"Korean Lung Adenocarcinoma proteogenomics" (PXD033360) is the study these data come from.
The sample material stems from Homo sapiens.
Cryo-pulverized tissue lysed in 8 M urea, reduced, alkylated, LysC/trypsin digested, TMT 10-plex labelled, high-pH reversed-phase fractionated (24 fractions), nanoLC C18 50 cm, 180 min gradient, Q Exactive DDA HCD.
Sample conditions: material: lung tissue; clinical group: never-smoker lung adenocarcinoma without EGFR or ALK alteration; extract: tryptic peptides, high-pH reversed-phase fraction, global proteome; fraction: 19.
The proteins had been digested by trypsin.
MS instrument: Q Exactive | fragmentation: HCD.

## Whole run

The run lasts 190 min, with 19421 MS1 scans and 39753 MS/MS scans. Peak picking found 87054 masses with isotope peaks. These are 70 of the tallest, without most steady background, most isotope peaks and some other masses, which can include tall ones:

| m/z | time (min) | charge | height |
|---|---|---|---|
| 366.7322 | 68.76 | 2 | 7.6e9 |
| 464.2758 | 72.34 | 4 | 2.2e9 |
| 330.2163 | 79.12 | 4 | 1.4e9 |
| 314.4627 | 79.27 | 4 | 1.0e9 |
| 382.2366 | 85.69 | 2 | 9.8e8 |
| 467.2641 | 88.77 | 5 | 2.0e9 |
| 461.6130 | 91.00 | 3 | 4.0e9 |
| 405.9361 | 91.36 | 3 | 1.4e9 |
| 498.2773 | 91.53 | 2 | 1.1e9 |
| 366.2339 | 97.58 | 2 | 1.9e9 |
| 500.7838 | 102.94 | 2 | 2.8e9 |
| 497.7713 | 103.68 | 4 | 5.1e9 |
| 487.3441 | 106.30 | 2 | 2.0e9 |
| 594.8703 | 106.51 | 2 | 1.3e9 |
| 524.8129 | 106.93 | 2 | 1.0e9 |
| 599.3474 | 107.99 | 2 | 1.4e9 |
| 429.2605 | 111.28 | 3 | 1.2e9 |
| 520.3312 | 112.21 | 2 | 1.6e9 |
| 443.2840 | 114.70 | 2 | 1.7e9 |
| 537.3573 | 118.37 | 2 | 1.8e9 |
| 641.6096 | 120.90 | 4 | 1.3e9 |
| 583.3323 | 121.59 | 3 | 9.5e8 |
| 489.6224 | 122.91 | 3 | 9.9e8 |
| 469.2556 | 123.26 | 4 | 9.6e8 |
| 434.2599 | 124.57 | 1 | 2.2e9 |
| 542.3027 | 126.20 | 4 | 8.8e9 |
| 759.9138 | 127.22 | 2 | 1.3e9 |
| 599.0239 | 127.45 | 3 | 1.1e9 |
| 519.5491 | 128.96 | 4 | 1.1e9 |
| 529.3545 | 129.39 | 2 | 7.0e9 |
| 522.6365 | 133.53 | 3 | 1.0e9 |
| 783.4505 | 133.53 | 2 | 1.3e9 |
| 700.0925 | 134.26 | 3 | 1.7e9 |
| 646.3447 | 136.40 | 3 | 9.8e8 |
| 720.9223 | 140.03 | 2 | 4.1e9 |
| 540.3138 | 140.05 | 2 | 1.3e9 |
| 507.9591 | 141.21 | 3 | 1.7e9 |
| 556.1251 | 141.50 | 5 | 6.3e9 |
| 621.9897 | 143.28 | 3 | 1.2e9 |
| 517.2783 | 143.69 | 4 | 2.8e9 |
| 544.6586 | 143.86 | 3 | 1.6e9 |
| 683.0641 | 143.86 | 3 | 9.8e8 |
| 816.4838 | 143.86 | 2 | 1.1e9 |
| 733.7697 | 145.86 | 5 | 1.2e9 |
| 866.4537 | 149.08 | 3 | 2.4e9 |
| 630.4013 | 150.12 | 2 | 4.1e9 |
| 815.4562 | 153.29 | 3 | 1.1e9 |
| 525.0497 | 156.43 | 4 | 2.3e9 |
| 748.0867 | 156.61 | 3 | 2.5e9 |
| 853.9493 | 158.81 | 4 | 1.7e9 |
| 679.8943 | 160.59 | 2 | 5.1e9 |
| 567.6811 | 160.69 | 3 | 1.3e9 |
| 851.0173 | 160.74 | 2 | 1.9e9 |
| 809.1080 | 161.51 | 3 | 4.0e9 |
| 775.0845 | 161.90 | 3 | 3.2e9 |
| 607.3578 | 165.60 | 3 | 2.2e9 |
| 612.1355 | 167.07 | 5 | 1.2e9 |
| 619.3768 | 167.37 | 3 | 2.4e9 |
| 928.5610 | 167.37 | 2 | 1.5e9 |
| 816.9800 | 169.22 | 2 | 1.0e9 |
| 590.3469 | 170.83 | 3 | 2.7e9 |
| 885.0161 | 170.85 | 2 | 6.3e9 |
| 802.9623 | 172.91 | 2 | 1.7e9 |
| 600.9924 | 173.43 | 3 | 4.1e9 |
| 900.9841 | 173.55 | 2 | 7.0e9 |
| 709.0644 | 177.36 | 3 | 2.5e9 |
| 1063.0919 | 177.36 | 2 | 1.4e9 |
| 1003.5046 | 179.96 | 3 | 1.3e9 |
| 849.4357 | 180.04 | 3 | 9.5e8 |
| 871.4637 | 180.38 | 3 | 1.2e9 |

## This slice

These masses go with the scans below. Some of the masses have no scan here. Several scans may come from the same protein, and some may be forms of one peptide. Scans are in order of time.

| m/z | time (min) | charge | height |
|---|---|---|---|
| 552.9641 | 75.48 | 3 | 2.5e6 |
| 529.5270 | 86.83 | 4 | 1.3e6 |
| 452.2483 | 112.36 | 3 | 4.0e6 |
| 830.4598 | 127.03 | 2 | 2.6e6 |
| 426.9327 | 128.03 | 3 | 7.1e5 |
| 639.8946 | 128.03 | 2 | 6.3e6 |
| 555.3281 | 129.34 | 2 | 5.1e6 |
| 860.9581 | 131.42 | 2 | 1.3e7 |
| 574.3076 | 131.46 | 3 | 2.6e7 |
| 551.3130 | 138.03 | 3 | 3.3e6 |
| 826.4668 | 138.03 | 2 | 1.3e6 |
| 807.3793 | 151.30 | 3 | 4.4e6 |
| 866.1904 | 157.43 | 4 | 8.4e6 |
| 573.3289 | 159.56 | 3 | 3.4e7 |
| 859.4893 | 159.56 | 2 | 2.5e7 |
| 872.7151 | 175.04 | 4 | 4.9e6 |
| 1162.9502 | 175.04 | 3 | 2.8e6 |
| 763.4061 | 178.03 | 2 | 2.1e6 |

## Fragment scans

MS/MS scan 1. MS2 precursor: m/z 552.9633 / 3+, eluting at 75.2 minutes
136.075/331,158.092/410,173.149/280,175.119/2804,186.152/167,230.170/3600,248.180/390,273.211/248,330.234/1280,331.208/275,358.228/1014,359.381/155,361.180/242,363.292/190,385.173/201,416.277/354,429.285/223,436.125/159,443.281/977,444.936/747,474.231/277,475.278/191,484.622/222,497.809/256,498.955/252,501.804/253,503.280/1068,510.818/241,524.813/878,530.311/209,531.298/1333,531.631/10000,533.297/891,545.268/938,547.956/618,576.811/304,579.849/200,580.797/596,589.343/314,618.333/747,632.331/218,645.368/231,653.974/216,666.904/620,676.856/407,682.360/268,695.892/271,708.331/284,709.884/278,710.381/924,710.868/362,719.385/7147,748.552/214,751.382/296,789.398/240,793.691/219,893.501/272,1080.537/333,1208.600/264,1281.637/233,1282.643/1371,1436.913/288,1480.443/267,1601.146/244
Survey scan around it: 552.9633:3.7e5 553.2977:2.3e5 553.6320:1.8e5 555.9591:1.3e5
Fragment assignments:
- y1 +R, 175.12
- y3 +GE, 361.18
- y5 +PS, 545.27
- y6 +Y, 708.33
- y7^2 +K[TMT6plex], 533.30
- y8^2 +S, 576.81
- b1 +[TMT6plex]-Q, 358.23
- b4^2 +M[Oxidation]SK[TMT6plex], 475.28
- y1-NH3, 158.09
- y9-H2O, 1281.64
- y9-NH3, 1282.64
- a1, 330.23
- precursor-CH4SO^3, 531.63
- imm(Y), 136.08
- tag ion, 230.17
Top hit: [TMT6plex]-QM[Oxidation]SK[TMT6plex]YPSGER
P(correct): 0.99
Not ruled out: nothing close
Source protein: Complement factor H (CFH, P08603) (or a close relative)

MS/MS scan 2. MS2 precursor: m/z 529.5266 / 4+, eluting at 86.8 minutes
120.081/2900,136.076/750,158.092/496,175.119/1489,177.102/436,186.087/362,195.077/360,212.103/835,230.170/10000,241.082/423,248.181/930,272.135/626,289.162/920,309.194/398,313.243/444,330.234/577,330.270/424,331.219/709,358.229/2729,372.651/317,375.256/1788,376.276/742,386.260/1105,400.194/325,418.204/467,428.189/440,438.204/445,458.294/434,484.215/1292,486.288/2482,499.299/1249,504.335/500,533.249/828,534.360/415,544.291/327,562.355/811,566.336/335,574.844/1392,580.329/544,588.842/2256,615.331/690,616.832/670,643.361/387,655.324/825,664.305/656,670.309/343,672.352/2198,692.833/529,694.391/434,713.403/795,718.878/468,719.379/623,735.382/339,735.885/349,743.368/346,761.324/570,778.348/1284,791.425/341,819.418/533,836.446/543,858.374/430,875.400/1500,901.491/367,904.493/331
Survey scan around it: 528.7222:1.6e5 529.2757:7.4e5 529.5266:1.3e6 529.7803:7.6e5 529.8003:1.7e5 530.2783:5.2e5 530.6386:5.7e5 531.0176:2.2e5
Fragment assignments:
- y1 +R, 175.12
- y2 +N, 289.16
- y3 +E, 418.20
- b1 +[TMT6plex]-Q, 358.23
- b2 +Q, 486.29
- b3 +E, 615.33
- b4 +G, 672.35
- b5 +F, 819.42
- b6^2 +K[TMT6plex], 588.84
- b8^2 +PN, 694.39
- y1-NH3, 158.09
- y2-NH3, 272.14
- y3-H2O, 400.19
- y5-CH4SO, 664.31
- y6-CH4SO, 778.35
- y7-CH4SO, 875.40
- b4-NH3, 655.32
- b6-NH3^2, 580.33
- a1, 330.23
- a2, 458.29
- a5, 791.43
- internal GFK[TMT6plex], 562.36
- imm(F), 120.08
- imm(Y), 136.08
- tag ion, 230.17
Top hit: [TMT6plex]-QQEGFK[TMT6plex]PNYM[Oxidation]ENR
P(correct): 0.90
Not ruled out: nothing close
Source protein: Paraspeckle component 1 (PSPC1, Q8WXF1)

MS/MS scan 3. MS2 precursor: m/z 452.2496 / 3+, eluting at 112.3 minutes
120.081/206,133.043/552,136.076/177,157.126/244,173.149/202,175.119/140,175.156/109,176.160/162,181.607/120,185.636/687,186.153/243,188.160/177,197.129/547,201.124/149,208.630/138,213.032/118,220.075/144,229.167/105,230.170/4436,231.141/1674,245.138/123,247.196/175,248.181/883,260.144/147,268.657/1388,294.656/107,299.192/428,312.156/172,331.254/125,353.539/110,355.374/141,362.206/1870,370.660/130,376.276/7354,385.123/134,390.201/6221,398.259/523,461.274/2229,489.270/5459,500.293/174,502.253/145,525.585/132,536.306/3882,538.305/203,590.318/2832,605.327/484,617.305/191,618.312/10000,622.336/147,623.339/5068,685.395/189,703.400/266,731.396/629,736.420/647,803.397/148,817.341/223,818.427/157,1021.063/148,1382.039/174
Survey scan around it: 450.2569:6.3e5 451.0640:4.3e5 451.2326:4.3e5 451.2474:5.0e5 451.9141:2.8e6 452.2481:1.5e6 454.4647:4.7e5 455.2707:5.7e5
Fragment assignments:
- y1 +K[TMT6plex], 376.28
- y2 +C[Carbamidomethyl], 536.31
- y2^2, 268.66
- y3 +S, 623.34
- y4 +I, 736.42
- b1 +[TMT6plex]-C[Carbamidomethyl], 390.20
- b2 +V, 489.27
- b3 +E, 618.31
- b4 +I, 731.40
- b5 +S, 818.43
- y2-NH3^2, 260.14
- y3-H2O, 605.33
- a1, 362.21
- a2, 461.27
- a3, 590.32
- a4, 703.40
- internal IS, 201.12
- imm(C(cam)), 133.04
- tag ion, 230.17
Top hit: [TMT6plex]-C[Carbamidomethyl]VEISC[Carbamidomethyl]K[TMT6plex] as its M+1 isotope
P(correct): 0.99
Not ruled out: nothing close
Source protein: Complement factor H (CFH, P08603)

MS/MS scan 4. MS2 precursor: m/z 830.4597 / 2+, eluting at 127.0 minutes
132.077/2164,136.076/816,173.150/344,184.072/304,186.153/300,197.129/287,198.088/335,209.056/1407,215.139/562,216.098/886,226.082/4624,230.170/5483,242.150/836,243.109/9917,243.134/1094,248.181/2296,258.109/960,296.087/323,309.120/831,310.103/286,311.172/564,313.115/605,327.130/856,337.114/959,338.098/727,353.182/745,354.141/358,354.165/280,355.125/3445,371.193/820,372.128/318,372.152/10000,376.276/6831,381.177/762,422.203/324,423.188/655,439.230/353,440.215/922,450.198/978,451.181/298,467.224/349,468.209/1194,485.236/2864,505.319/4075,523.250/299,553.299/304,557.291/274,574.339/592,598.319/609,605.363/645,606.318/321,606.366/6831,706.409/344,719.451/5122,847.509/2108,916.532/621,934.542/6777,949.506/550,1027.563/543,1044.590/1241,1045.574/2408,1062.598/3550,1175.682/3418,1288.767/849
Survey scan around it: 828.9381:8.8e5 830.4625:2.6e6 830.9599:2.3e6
Fragment assignments:
- y1 +K[TMT6plex], 376.28
- y2 +E, 505.32
- y3 +T, 606.37
- y4 +L, 719.45
- y5 +Q, 847.51
- y6 +S, 934.54
- y7 +Q, 1062.60
- y8 +L, 1175.68
- y9 +L, 1288.77
- b2 +NQ, 243.11
- b3 +E, 372.15
- b4 +L, 485.24
- b5 +L, 598.32
- y6-H2O, 916.53
- y7-H2O, 1044.59
- y7-NH3, 1045.57
- b2-NH3, 226.08
- b3-H2O, 354.14
- b3-NH3, 355.13
- b4-H2O, 467.22
- b4-NH3, 468.21
- internal LT-H2O, 197.13
- internal QS-H2O, 198.09
- internal LT, 215.14
- internal QS, 216.10
- internal LQ, 242.15
- internal EL, 243.13
- internal QE, 258.11
- internal QEL-H2O, 353.18
- internal QEL, 371.19
- tag ion, 230.17
Top hit: NQELLQSQLTEK[TMT6plex]
P(correct): 0.99
Not ruled out: nothing close
Source protein: General vesicular transport factor p115 (USO1, O60763)

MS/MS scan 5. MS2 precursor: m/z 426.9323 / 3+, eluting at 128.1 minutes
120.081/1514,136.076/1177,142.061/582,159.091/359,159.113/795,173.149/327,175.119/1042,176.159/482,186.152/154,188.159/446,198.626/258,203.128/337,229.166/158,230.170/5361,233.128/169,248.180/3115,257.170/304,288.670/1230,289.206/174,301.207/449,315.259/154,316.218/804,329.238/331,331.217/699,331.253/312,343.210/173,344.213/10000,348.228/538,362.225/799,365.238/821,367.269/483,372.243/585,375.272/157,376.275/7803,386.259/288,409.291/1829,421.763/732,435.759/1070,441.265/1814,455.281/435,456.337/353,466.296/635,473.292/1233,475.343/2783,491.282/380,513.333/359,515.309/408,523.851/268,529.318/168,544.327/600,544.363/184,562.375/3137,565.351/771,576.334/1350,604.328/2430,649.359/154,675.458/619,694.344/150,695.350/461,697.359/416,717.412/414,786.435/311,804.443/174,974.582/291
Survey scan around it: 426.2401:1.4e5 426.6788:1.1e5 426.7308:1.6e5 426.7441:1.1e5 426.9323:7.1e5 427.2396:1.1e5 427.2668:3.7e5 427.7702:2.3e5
Fragment assignments:
- y1 +K[TMT6plex], 376.28
- y2 +V, 475.34
- y3 +S, 562.38
- y4 +L, 675.46
- b1 +[TMT6plex]-N, 344.21
- b2 +P, 441.27
- b3 +Y, 604.33
- b4 +L, 717.41
- b5 +S, 804.44
- y3-H2O, 544.36
- b5-H2O, 786.44
- a1, 316.22
- a3, 576.33
- imm(Y), 136.08
- tag ion, 230.17
Top hit: [TMT6plex]-NPYLSVK[TMT6plex]
P(correct): 0.99
Not ruled out: nothing close
Source protein: Small ribosomal subunit protein mS31 (MRPS31, Q92665)

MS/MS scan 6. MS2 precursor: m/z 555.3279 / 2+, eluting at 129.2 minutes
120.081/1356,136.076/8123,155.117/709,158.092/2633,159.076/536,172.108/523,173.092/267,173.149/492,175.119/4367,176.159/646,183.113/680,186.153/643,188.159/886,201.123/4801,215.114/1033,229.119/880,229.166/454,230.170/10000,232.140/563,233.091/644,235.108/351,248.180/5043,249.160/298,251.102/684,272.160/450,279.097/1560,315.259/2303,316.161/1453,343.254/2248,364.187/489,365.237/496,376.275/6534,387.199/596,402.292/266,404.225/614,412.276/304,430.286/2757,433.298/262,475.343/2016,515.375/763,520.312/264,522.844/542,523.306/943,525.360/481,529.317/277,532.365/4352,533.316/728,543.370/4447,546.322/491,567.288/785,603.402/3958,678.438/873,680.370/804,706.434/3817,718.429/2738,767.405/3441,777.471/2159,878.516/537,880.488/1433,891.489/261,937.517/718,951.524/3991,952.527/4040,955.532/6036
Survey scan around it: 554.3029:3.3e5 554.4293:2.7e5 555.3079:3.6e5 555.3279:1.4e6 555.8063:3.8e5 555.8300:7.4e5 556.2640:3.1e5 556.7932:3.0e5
Fragment assignments:
- y1 +R, 175.12
- y2 +G, 232.14
- y4 +AT, 404.23
- y5 +Y, 567.29
- y6 +L, 680.37
- y7 +S, 767.41
- b1 +[TMT6plex]-L, 343.25
- b2 +S, 430.29
- b3 +L, 543.37
- b4 +Y, 706.43
- b5 +A, 777.47
- b6 +T, 878.52
- y1-NH3, 158.09
- y2-NH3, 215.11
- y3-NH3, 316.16
- y4-NH3, 387.20
- b2-H2O, 412.28
- b3-H2O, 525.36
- a1, 315.26
- a2, 402.29
- a3, 515.38
- a4, 678.44
- precursor-H2O^2, 546.32
- internal SLY, 364.19
- imm(Y), 136.08
- tag ion, 230.17
Top hit: [TMT6plex]-LSLYATGR
P(correct): 0.99
Not ruled out: nothing close
Source protein: Beta-centractin (ACTR1B, P42025) (or a close relative)

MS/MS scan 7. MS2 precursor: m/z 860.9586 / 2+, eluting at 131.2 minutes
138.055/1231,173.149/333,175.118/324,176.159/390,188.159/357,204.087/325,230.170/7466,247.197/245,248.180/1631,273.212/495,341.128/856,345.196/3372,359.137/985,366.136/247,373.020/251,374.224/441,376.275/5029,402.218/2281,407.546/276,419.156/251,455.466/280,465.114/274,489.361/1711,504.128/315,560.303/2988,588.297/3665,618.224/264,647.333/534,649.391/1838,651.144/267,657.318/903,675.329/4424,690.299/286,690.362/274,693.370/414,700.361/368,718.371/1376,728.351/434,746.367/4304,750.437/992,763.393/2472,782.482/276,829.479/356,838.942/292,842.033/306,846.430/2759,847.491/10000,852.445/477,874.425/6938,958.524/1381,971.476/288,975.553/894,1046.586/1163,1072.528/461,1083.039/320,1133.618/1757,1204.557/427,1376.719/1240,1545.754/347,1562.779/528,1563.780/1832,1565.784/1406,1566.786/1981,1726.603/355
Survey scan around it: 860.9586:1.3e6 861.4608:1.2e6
Fragment assignments:
- y1 +K[TMT6plex], 376.28
- y2 +I, 489.36
- y3 +C[Carbamidomethyl], 649.39
- y4 +T, 750.44
- y5 +P, 847.49
- y6 +Q, 975.55
- y7 +A, 1046.59
- y8 +S, 1133.62
- y10 +GW, 1376.72
- b1 +[TMT6plex]-D, 345.20
- b2 +G, 402.22
- b3 +W, 588.30
- b4 +S, 675.33
- b5 +A, 746.37
- b6 +Q, 874.43
- b7 +P, 971.48
- b8 +T, 1072.53
- y5-H2O, 829.48
- y6-NH3, 958.52
- b4-H2O, 657.32
- b5-H2O, 728.35
- a2, 374.22
- a3, 560.30
- a4, 647.33
- a5, 718.37
- a6, 846.43
- precursor-NH3^2, 852.45
- internal PTC[Carbamidomethyl]-H2O, 341.13
- internal PTC[Carbamidomethyl], 359.14
- tag ion, 230.17
Top hit: [TMT6plex]-DGWSAQPTC[Carbamidomethyl]IK[TMT6plex]
P(correct): 0.99
Not ruled out: nothing close
Source protein: Complement factor H (CFH, P08603)

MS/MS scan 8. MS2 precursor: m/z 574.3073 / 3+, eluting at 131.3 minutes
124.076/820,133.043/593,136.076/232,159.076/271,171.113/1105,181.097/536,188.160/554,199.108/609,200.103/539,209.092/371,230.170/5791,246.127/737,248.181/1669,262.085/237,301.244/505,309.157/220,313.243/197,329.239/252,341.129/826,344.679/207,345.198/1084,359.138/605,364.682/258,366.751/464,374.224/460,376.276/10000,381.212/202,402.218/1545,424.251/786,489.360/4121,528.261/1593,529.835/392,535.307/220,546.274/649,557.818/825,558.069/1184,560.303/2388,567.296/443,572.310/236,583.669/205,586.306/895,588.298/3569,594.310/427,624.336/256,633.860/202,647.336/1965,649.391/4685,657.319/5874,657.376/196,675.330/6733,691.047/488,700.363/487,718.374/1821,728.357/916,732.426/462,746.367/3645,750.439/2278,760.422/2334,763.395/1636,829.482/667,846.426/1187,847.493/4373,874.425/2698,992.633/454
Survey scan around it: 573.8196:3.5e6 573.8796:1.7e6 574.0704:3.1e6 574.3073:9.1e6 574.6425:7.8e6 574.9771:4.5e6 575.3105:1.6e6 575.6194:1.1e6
The same neutral mass as scan 7, in a different charge state and at about the same time. Shared peaks include scan 7's b4, b5, b6, y1, y2, y3, y4 and y5.
Fragment assignments:
- y1 +K[TMT6plex], 376.28
- y2 +I, 489.36
- y3 +C[Carbamidomethyl], 649.39
- y4 +T, 750.44
- y5 +P, 847.49
- y5^2, 424.25
- b1 +[TMT6plex]-D, 345.20
- b2 +G, 402.22
- b3 +W, 588.30
- b4 +S, 675.33
- b5 +A, 746.37
- b6 +Q, 874.43
- y4-H2O, 732.43
- y5-H2O, 829.48
- b4-H2O, 657.32
- b5-H2O, 728.36
- a2, 374.22
- a3, 560.30
- a4, 647.34
- a5, 718.37
- a6, 846.43
- internal SA, 159.08
- internal PT-CO, 171.11
- internal PT-H2O, 181.10
- internal PT, 199.11
- internal AQ, 200.10
- internal TC[Carbamidomethyl], 262.09
- internal PTC[Carbamidomethyl]-H2O, 341.13
- internal PTC[Carbamidomethyl], 359.14
- imm(C(cam)), 133.04
- tag ion, 230.17
Top hit: [TMT6plex]-DGWSAQPTC[Carbamidomethyl]IK[TMT6plex]
P(correct): 0.99
Not ruled out: nothing close
Source protein: Complement factor H (CFH, P08603)

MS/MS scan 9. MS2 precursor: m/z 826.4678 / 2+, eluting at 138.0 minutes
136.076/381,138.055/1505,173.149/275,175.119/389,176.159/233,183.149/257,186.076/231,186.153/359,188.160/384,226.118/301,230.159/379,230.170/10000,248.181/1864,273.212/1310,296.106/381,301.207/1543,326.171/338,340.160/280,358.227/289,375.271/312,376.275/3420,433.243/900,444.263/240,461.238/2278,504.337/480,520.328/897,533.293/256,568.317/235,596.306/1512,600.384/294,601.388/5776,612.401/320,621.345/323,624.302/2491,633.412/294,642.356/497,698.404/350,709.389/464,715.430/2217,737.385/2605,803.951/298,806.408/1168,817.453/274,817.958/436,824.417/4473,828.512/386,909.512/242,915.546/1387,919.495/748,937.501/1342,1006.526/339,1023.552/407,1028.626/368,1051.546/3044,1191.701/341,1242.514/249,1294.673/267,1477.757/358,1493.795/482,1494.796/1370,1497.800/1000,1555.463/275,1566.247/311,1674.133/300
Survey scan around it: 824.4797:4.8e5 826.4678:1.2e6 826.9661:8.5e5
Fragment assignments:
- y1 +K[TMT6plex], 376.28
- y2 +Q, 504.34
- y3 +P, 601.39
- y4 +N, 715.43
- y5 +I, 828.51
- y6 +S, 915.55
- y7 +L, 1028.63
- y8 +Y, 1191.70
- b1 +[TMT6plex]-A, 301.21
- b2 +C[Carbamidomethyl], 461.24
- b3 +Y, 624.30
- b4 +L, 737.39
- b5 +S, 824.42
- b6 +I, 937.50
- b7 +N, 1051.55
- y4-NH3, 698.40
- b5-H2O, 806.41
- b6-H2O, 919.50
- a1, 273.21
- a2, 433.24
- a3, 596.31
- a4, 709.39
- a6, 909.51
- a7, 1023.55
- precursor-H2O^2, 817.45
- precursor-NH3^2, 817.96
- internal PQ, 226.12
- internal NPQ, 340.16
- imm(Y), 136.08
- tag ion, 230.17
Top hit: [TMT6plex]-AC[Carbamidomethyl]YLSINPQK[TMT6plex]
P(correct): 0.99
Not ruled out: nothing close
Source protein: Beta-centractin (ACTR1B, P42025) (or a close relative)

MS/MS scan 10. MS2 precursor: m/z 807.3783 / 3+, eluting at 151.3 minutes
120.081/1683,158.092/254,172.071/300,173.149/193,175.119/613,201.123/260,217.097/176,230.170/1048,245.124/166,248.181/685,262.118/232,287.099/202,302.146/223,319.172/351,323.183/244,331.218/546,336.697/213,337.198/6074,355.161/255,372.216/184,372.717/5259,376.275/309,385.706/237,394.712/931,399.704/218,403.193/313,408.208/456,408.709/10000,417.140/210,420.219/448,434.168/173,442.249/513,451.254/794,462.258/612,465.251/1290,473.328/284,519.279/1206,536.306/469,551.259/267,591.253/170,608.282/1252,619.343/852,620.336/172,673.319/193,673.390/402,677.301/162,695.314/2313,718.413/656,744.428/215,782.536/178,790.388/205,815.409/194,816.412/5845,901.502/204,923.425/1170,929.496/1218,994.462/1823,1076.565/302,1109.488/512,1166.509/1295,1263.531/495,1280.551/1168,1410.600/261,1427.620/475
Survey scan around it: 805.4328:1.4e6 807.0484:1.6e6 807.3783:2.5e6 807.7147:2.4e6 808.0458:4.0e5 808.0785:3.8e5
Fragment assignments:
- y1 +R, 175.12
- y3 +GS, 319.17
- y4 +T, 420.22
- y5 +M, 551.26
- y6 +G, 608.28
- y7 +S, 695.31
- y9 +DL, 923.43
- y10 +A, 994.46
- y11 +D, 1109.49
- y12 +G, 1166.51
- y13 +N, 1280.55
- y14 +F, 1427.62
- b1 +[TMT6plex]-T, 331.22
- b2 +M, 462.26
- b3 +G, 519.28
- y1-NH3, 158.09
- y2-NH3, 245.12
- y3-NH3, 302.15
- y4-NH3, 403.19
- y6-NH3, 591.25
- y7-H2O, 677.30
- y8-H2O, 790.39
- y13-NH3, 1263.53
- y14-NH3, 1410.60
- b6-CH4SO, 816.41
- b7-CH4SO, 929.50
- b8-CH4SO, 1076.57
- internal NGD, 287.10
- internal FNGD, 434.17
- imm(F), 120.08
- tag ion, 230.17
Top hit: [TMT6plex]-TMGM[Oxidation]VDIFNGDADLSGMTGSR
P(correct): 0.99
Not ruled out: nothing close
Source protein: Serpin B3 (SERPINB3, P29508)

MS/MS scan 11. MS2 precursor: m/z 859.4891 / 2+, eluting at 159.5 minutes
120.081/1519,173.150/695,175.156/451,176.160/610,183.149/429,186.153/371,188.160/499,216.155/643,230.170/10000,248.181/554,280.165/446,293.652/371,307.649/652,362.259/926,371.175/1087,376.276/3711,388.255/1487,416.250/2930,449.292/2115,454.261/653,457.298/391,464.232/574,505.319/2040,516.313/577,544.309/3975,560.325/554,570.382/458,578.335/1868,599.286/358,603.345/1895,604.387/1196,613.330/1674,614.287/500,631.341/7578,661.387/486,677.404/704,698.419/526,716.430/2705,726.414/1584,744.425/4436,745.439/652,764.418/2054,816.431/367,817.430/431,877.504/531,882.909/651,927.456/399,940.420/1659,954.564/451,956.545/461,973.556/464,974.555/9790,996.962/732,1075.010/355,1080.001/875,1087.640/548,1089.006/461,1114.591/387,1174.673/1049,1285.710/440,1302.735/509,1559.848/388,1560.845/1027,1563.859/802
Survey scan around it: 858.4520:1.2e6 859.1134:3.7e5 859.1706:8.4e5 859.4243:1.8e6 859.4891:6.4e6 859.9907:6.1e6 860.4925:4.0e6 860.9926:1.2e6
Fragment assignments:
- y1 +K[TMT6plex], 376.28
- y2 +E, 505.32
- y3 +V, 604.39
- y4 +C[Carbamidomethyl], 764.42
- y5 +L, 877.50
- y6 +P, 974.56
- y7 +I, 1087.64
- y8 +S, 1174.67
- y9 +Q, 1302.74
- b1 +[TMT6plex]-W, 416.25
- b2 +Q, 544.31
- b3 +S, 631.34
- b4 +I, 744.43
- b6 +PL, 954.56
- b7 +C[Carbamidomethyl], 1114.59
- y6-H2O, 956.55
- y9-NH3, 1285.71
- b3-H2O, 613.33
- b4-H2O, 726.41
- a1, 388.26
- a2, 516.31
- a3, 603.35
- a4, 716.43
- internal PLC[Carbamidomethyl], 371.18
- internal PLC[Carbamidomethyl]VE, 599.29
- tag ion, 230.17
Top hit: [TMT6plex]-WQSIPLC[Carbamidomethyl]VEK[TMT6plex]
P(correct): 0.99
Not ruled out: nothing close
Source protein: Complement factor H (CFH, P08603)

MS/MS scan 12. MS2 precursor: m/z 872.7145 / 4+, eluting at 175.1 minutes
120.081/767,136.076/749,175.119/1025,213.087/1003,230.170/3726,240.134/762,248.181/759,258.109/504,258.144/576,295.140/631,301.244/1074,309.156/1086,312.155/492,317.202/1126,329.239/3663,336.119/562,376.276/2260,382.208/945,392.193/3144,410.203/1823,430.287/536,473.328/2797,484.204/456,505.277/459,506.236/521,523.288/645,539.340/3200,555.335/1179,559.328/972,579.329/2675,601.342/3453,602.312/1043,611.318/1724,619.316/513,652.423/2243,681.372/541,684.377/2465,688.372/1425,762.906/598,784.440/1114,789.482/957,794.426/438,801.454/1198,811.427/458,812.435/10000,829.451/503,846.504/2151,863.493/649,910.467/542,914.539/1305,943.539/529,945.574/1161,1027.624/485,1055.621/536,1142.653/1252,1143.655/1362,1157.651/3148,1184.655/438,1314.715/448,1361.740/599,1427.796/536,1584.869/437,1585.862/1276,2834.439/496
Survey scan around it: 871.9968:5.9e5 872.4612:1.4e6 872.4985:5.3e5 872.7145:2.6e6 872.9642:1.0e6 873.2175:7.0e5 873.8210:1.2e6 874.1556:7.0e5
Fragment assignments:
- y1 +K[TMT6plex], 376.28
- y2 +Y, 539.34
- y3 +L, 652.42
- y4 +H, 789.48
- y5 +G, 846.50
- y6 +V, 945.57
- y8 +PD, 1157.65
- y8^2, 579.33
- y10 +GF, 1361.74
- y10^2, 681.37
- y11^2 +Y, 762.91
- b1 +[TMT6plex]-V, 329.24
- b3 +PE, 555.34
- b4 +E, 684.38
- b5 +Q, 812.44
- b25, 2834.44
- b5-H2O, 794.43
- a1, 301.24
- a5, 784.44
- internal PD, 213.09
- internal IGS-H2O, 240.13
- internal EQ, 258.11
- internal IGS, 258.14
- internal PPN, 309.16
- internal PDV, 312.16
- internal DYG, 336.12
- internal PPNT, 410.20
- internal PEEQ, 484.20
- internal PDVGH, 506.24
- internal PPNTL, 523.29
- internal PDVGHL, 619.32
- imm(F), 120.08
- imm(Y), 136.08
- tag ion, 230.17
Top hit: [TMT6plex]-VPEEQPPNTLIGSLAADYGFPDVGHLYK[TMT6plex] as its M+2 isotope
P(correct): 0.90
Not ruled out: nothing close
Source protein: Protocadherin-1 (PCDH1, Q08174)

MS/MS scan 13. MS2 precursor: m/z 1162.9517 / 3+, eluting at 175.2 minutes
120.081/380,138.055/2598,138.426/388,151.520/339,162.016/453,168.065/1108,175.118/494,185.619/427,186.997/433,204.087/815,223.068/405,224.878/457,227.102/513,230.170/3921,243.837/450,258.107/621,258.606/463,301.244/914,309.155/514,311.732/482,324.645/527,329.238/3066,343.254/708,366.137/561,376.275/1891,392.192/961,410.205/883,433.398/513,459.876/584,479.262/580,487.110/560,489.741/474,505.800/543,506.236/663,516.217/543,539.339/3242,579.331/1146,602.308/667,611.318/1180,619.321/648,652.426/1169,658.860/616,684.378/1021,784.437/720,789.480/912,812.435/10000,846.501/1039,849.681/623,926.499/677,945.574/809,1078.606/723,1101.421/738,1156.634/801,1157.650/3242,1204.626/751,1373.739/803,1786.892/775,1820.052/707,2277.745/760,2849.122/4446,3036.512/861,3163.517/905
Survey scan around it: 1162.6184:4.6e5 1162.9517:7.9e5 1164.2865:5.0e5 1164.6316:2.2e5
Fragment assignments:
- y1 +K[TMT6plex], 376.28
- y2 +Y, 539.34
- y3 +L, 652.43
- y4 +H, 789.48
- y5 +G, 846.50
- y6 +V, 945.57
- y8 +PD, 1157.65
- y8^2, 579.33
- b1 +[TMT6plex]-V, 329.24
- b4 +PEE, 684.38
- b5 +Q, 812.44
- a1, 301.24
- a5, 784.44
- internal PE, 227.10
- internal EQ, 258.11
- internal PPN, 309.16
- internal PPNT, 410.21
- internal PDVGH, 506.24
- internal PDVGHL, 619.32
- imm(F), 120.08
- tag ion, 230.17
Top hit: [TMT6plex]-VPEEQPPNTLIGSLAADYGFPDVGHLYK[TMT6plex] as its M+1 isotope
P(correct): 0.90
Not ruled out: nothing close
Source protein: Protocadherin-1 (PCDH1, Q08174)

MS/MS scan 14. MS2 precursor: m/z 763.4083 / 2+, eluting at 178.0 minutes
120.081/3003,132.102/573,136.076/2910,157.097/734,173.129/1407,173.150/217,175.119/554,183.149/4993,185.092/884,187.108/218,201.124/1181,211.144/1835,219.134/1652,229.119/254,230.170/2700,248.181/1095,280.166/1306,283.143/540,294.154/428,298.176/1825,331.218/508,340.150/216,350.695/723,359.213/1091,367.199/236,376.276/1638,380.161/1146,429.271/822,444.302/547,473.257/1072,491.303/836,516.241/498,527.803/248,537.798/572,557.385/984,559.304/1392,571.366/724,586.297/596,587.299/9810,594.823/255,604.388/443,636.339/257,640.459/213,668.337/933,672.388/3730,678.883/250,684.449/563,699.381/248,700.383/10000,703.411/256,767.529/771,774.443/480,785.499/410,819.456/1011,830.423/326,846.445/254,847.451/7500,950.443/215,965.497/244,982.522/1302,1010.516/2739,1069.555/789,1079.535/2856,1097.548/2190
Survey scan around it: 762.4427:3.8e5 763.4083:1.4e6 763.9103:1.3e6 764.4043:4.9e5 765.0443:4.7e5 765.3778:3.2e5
Fragment assignments:
- y1 +I, 132.10
- y2 +S, 219.13
- y4 +PI, 429.27
- b1 +[TMT6plex]-E, 359.21
- b2 +N, 473.26
- b3 +N, 587.30
- b4 +I, 700.38
- b5 +F, 847.45
- b6 +Y, 1010.52
- b7 +S, 1097.55
- y2-H2O, 201.12
- b5-NH3, 830.42
- b7-H2O, 1079.54
- a1, 331.22
- a3, 559.30
- a4, 672.39
- a5, 819.46
- a6, 982.52
- a7, 1069.56
- internal SP-CO, 157.10
- internal PI-CO, 183.15
- internal SP, 185.09
- internal PI, 211.14
- internal SPI-H2O, 280.17
- internal SPI, 298.18
- imm(F), 120.08
- imm(Y), 136.08
- tag ion, 230.17
Top hit: [TMT6plex]-ENNIFYSPISI
P(correct): 0.99
Not ruled out: nothing close
Source protein: Serpin B3 (SERPINB3, P29508) (or a close relative)

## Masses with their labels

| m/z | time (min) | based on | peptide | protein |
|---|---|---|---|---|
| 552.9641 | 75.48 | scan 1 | [TMT6plex]-QM[Oxidation]SK[TMT6plex]YPSGER | CFH (or a close relative) |
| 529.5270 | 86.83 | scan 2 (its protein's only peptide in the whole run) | [TMT6plex]-QQEGFK[TMT6plex]PNYM[Oxidation]ENR | PSPC1 (rests on one peptide) |
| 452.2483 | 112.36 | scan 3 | [TMT6plex]-C[Carbamidomethyl]VEISC[Carbamidomethyl]K[TMT6plex] as its M+1 isotope | CFH |
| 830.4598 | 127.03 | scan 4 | NQELLQSQLTEK[TMT6plex] | USO1 |
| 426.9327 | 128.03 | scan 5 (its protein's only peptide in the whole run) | [TMT6plex]-NPYLSVK[TMT6plex] | MRPS31 (rests on one peptide) |
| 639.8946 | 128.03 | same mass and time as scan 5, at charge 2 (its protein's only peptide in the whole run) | [TMT6plex]-NPYLSVK[TMT6plex] | MRPS31 (rests on one peptide) |
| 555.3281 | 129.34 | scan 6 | [TMT6plex]-LSLYATGR | ACTR1B (or a close relative) |
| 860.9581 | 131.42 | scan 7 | [TMT6plex]-DGWSAQPTC[Carbamidomethyl]IK[TMT6plex] | CFH |
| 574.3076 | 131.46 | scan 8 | [TMT6plex]-DGWSAQPTC[Carbamidomethyl]IK[TMT6plex] | CFH |
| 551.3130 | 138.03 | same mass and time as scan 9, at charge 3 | [TMT6plex]-AC[Carbamidomethyl]YLSINPQK[TMT6plex] | ACTR1B (or a close relative) |
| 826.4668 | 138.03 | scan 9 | [TMT6plex]-AC[Carbamidomethyl]YLSINPQK[TMT6plex] | ACTR1B (or a close relative) |
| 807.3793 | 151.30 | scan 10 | [TMT6plex]-TMGM[Oxidation]VDIFNGDADLSGMTGSR | SERPINB3 |
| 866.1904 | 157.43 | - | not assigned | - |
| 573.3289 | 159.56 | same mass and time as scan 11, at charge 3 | [TMT6plex]-WQSIPLC[Carbamidomethyl]VEK[TMT6plex] | CFH |
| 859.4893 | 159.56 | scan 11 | [TMT6plex]-WQSIPLC[Carbamidomethyl]VEK[TMT6plex] | CFH |
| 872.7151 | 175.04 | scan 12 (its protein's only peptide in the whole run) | [TMT6plex]-VPEEQPPNTLIGSLAADYGFPDVGHLYK[TMT6plex] as its M+2 isotope | PCDH1 (rests on one peptide) |
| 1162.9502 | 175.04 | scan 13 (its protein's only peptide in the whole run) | [TMT6plex]-VPEEQPPNTLIGSLAADYGFPDVGHLYK[TMT6plex] as its M+1 isotope | PCDH1 (rests on one peptide) |
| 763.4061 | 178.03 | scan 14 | [TMT6plex]-ENNIFYSPISI | SERPINB3 (or a close relative) |

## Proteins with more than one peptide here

- Scans 1, 3, 7, 8 and 11: 4 peptides of Complement factor H (CFH, P08603). These scans cover residues 205-211, 497-507, 858-867 and 1063-1072 of its 1231 residues. 1 of the peptides could also come from a close relative.
- Scans 6 and 9: 2 peptides of Beta-centractin (ACTR1B, P42025). These scans cover residues 145-152 and 221-230 of its 376 residues. Each could also come from a close relative.
- Scans 10 and 14: 2 peptides of Serpin B3 (SERPINB3, P29508). These scans cover residues 24-34 and 301-321 of its 390 residues. 1 of the peptides could also come from a close relative.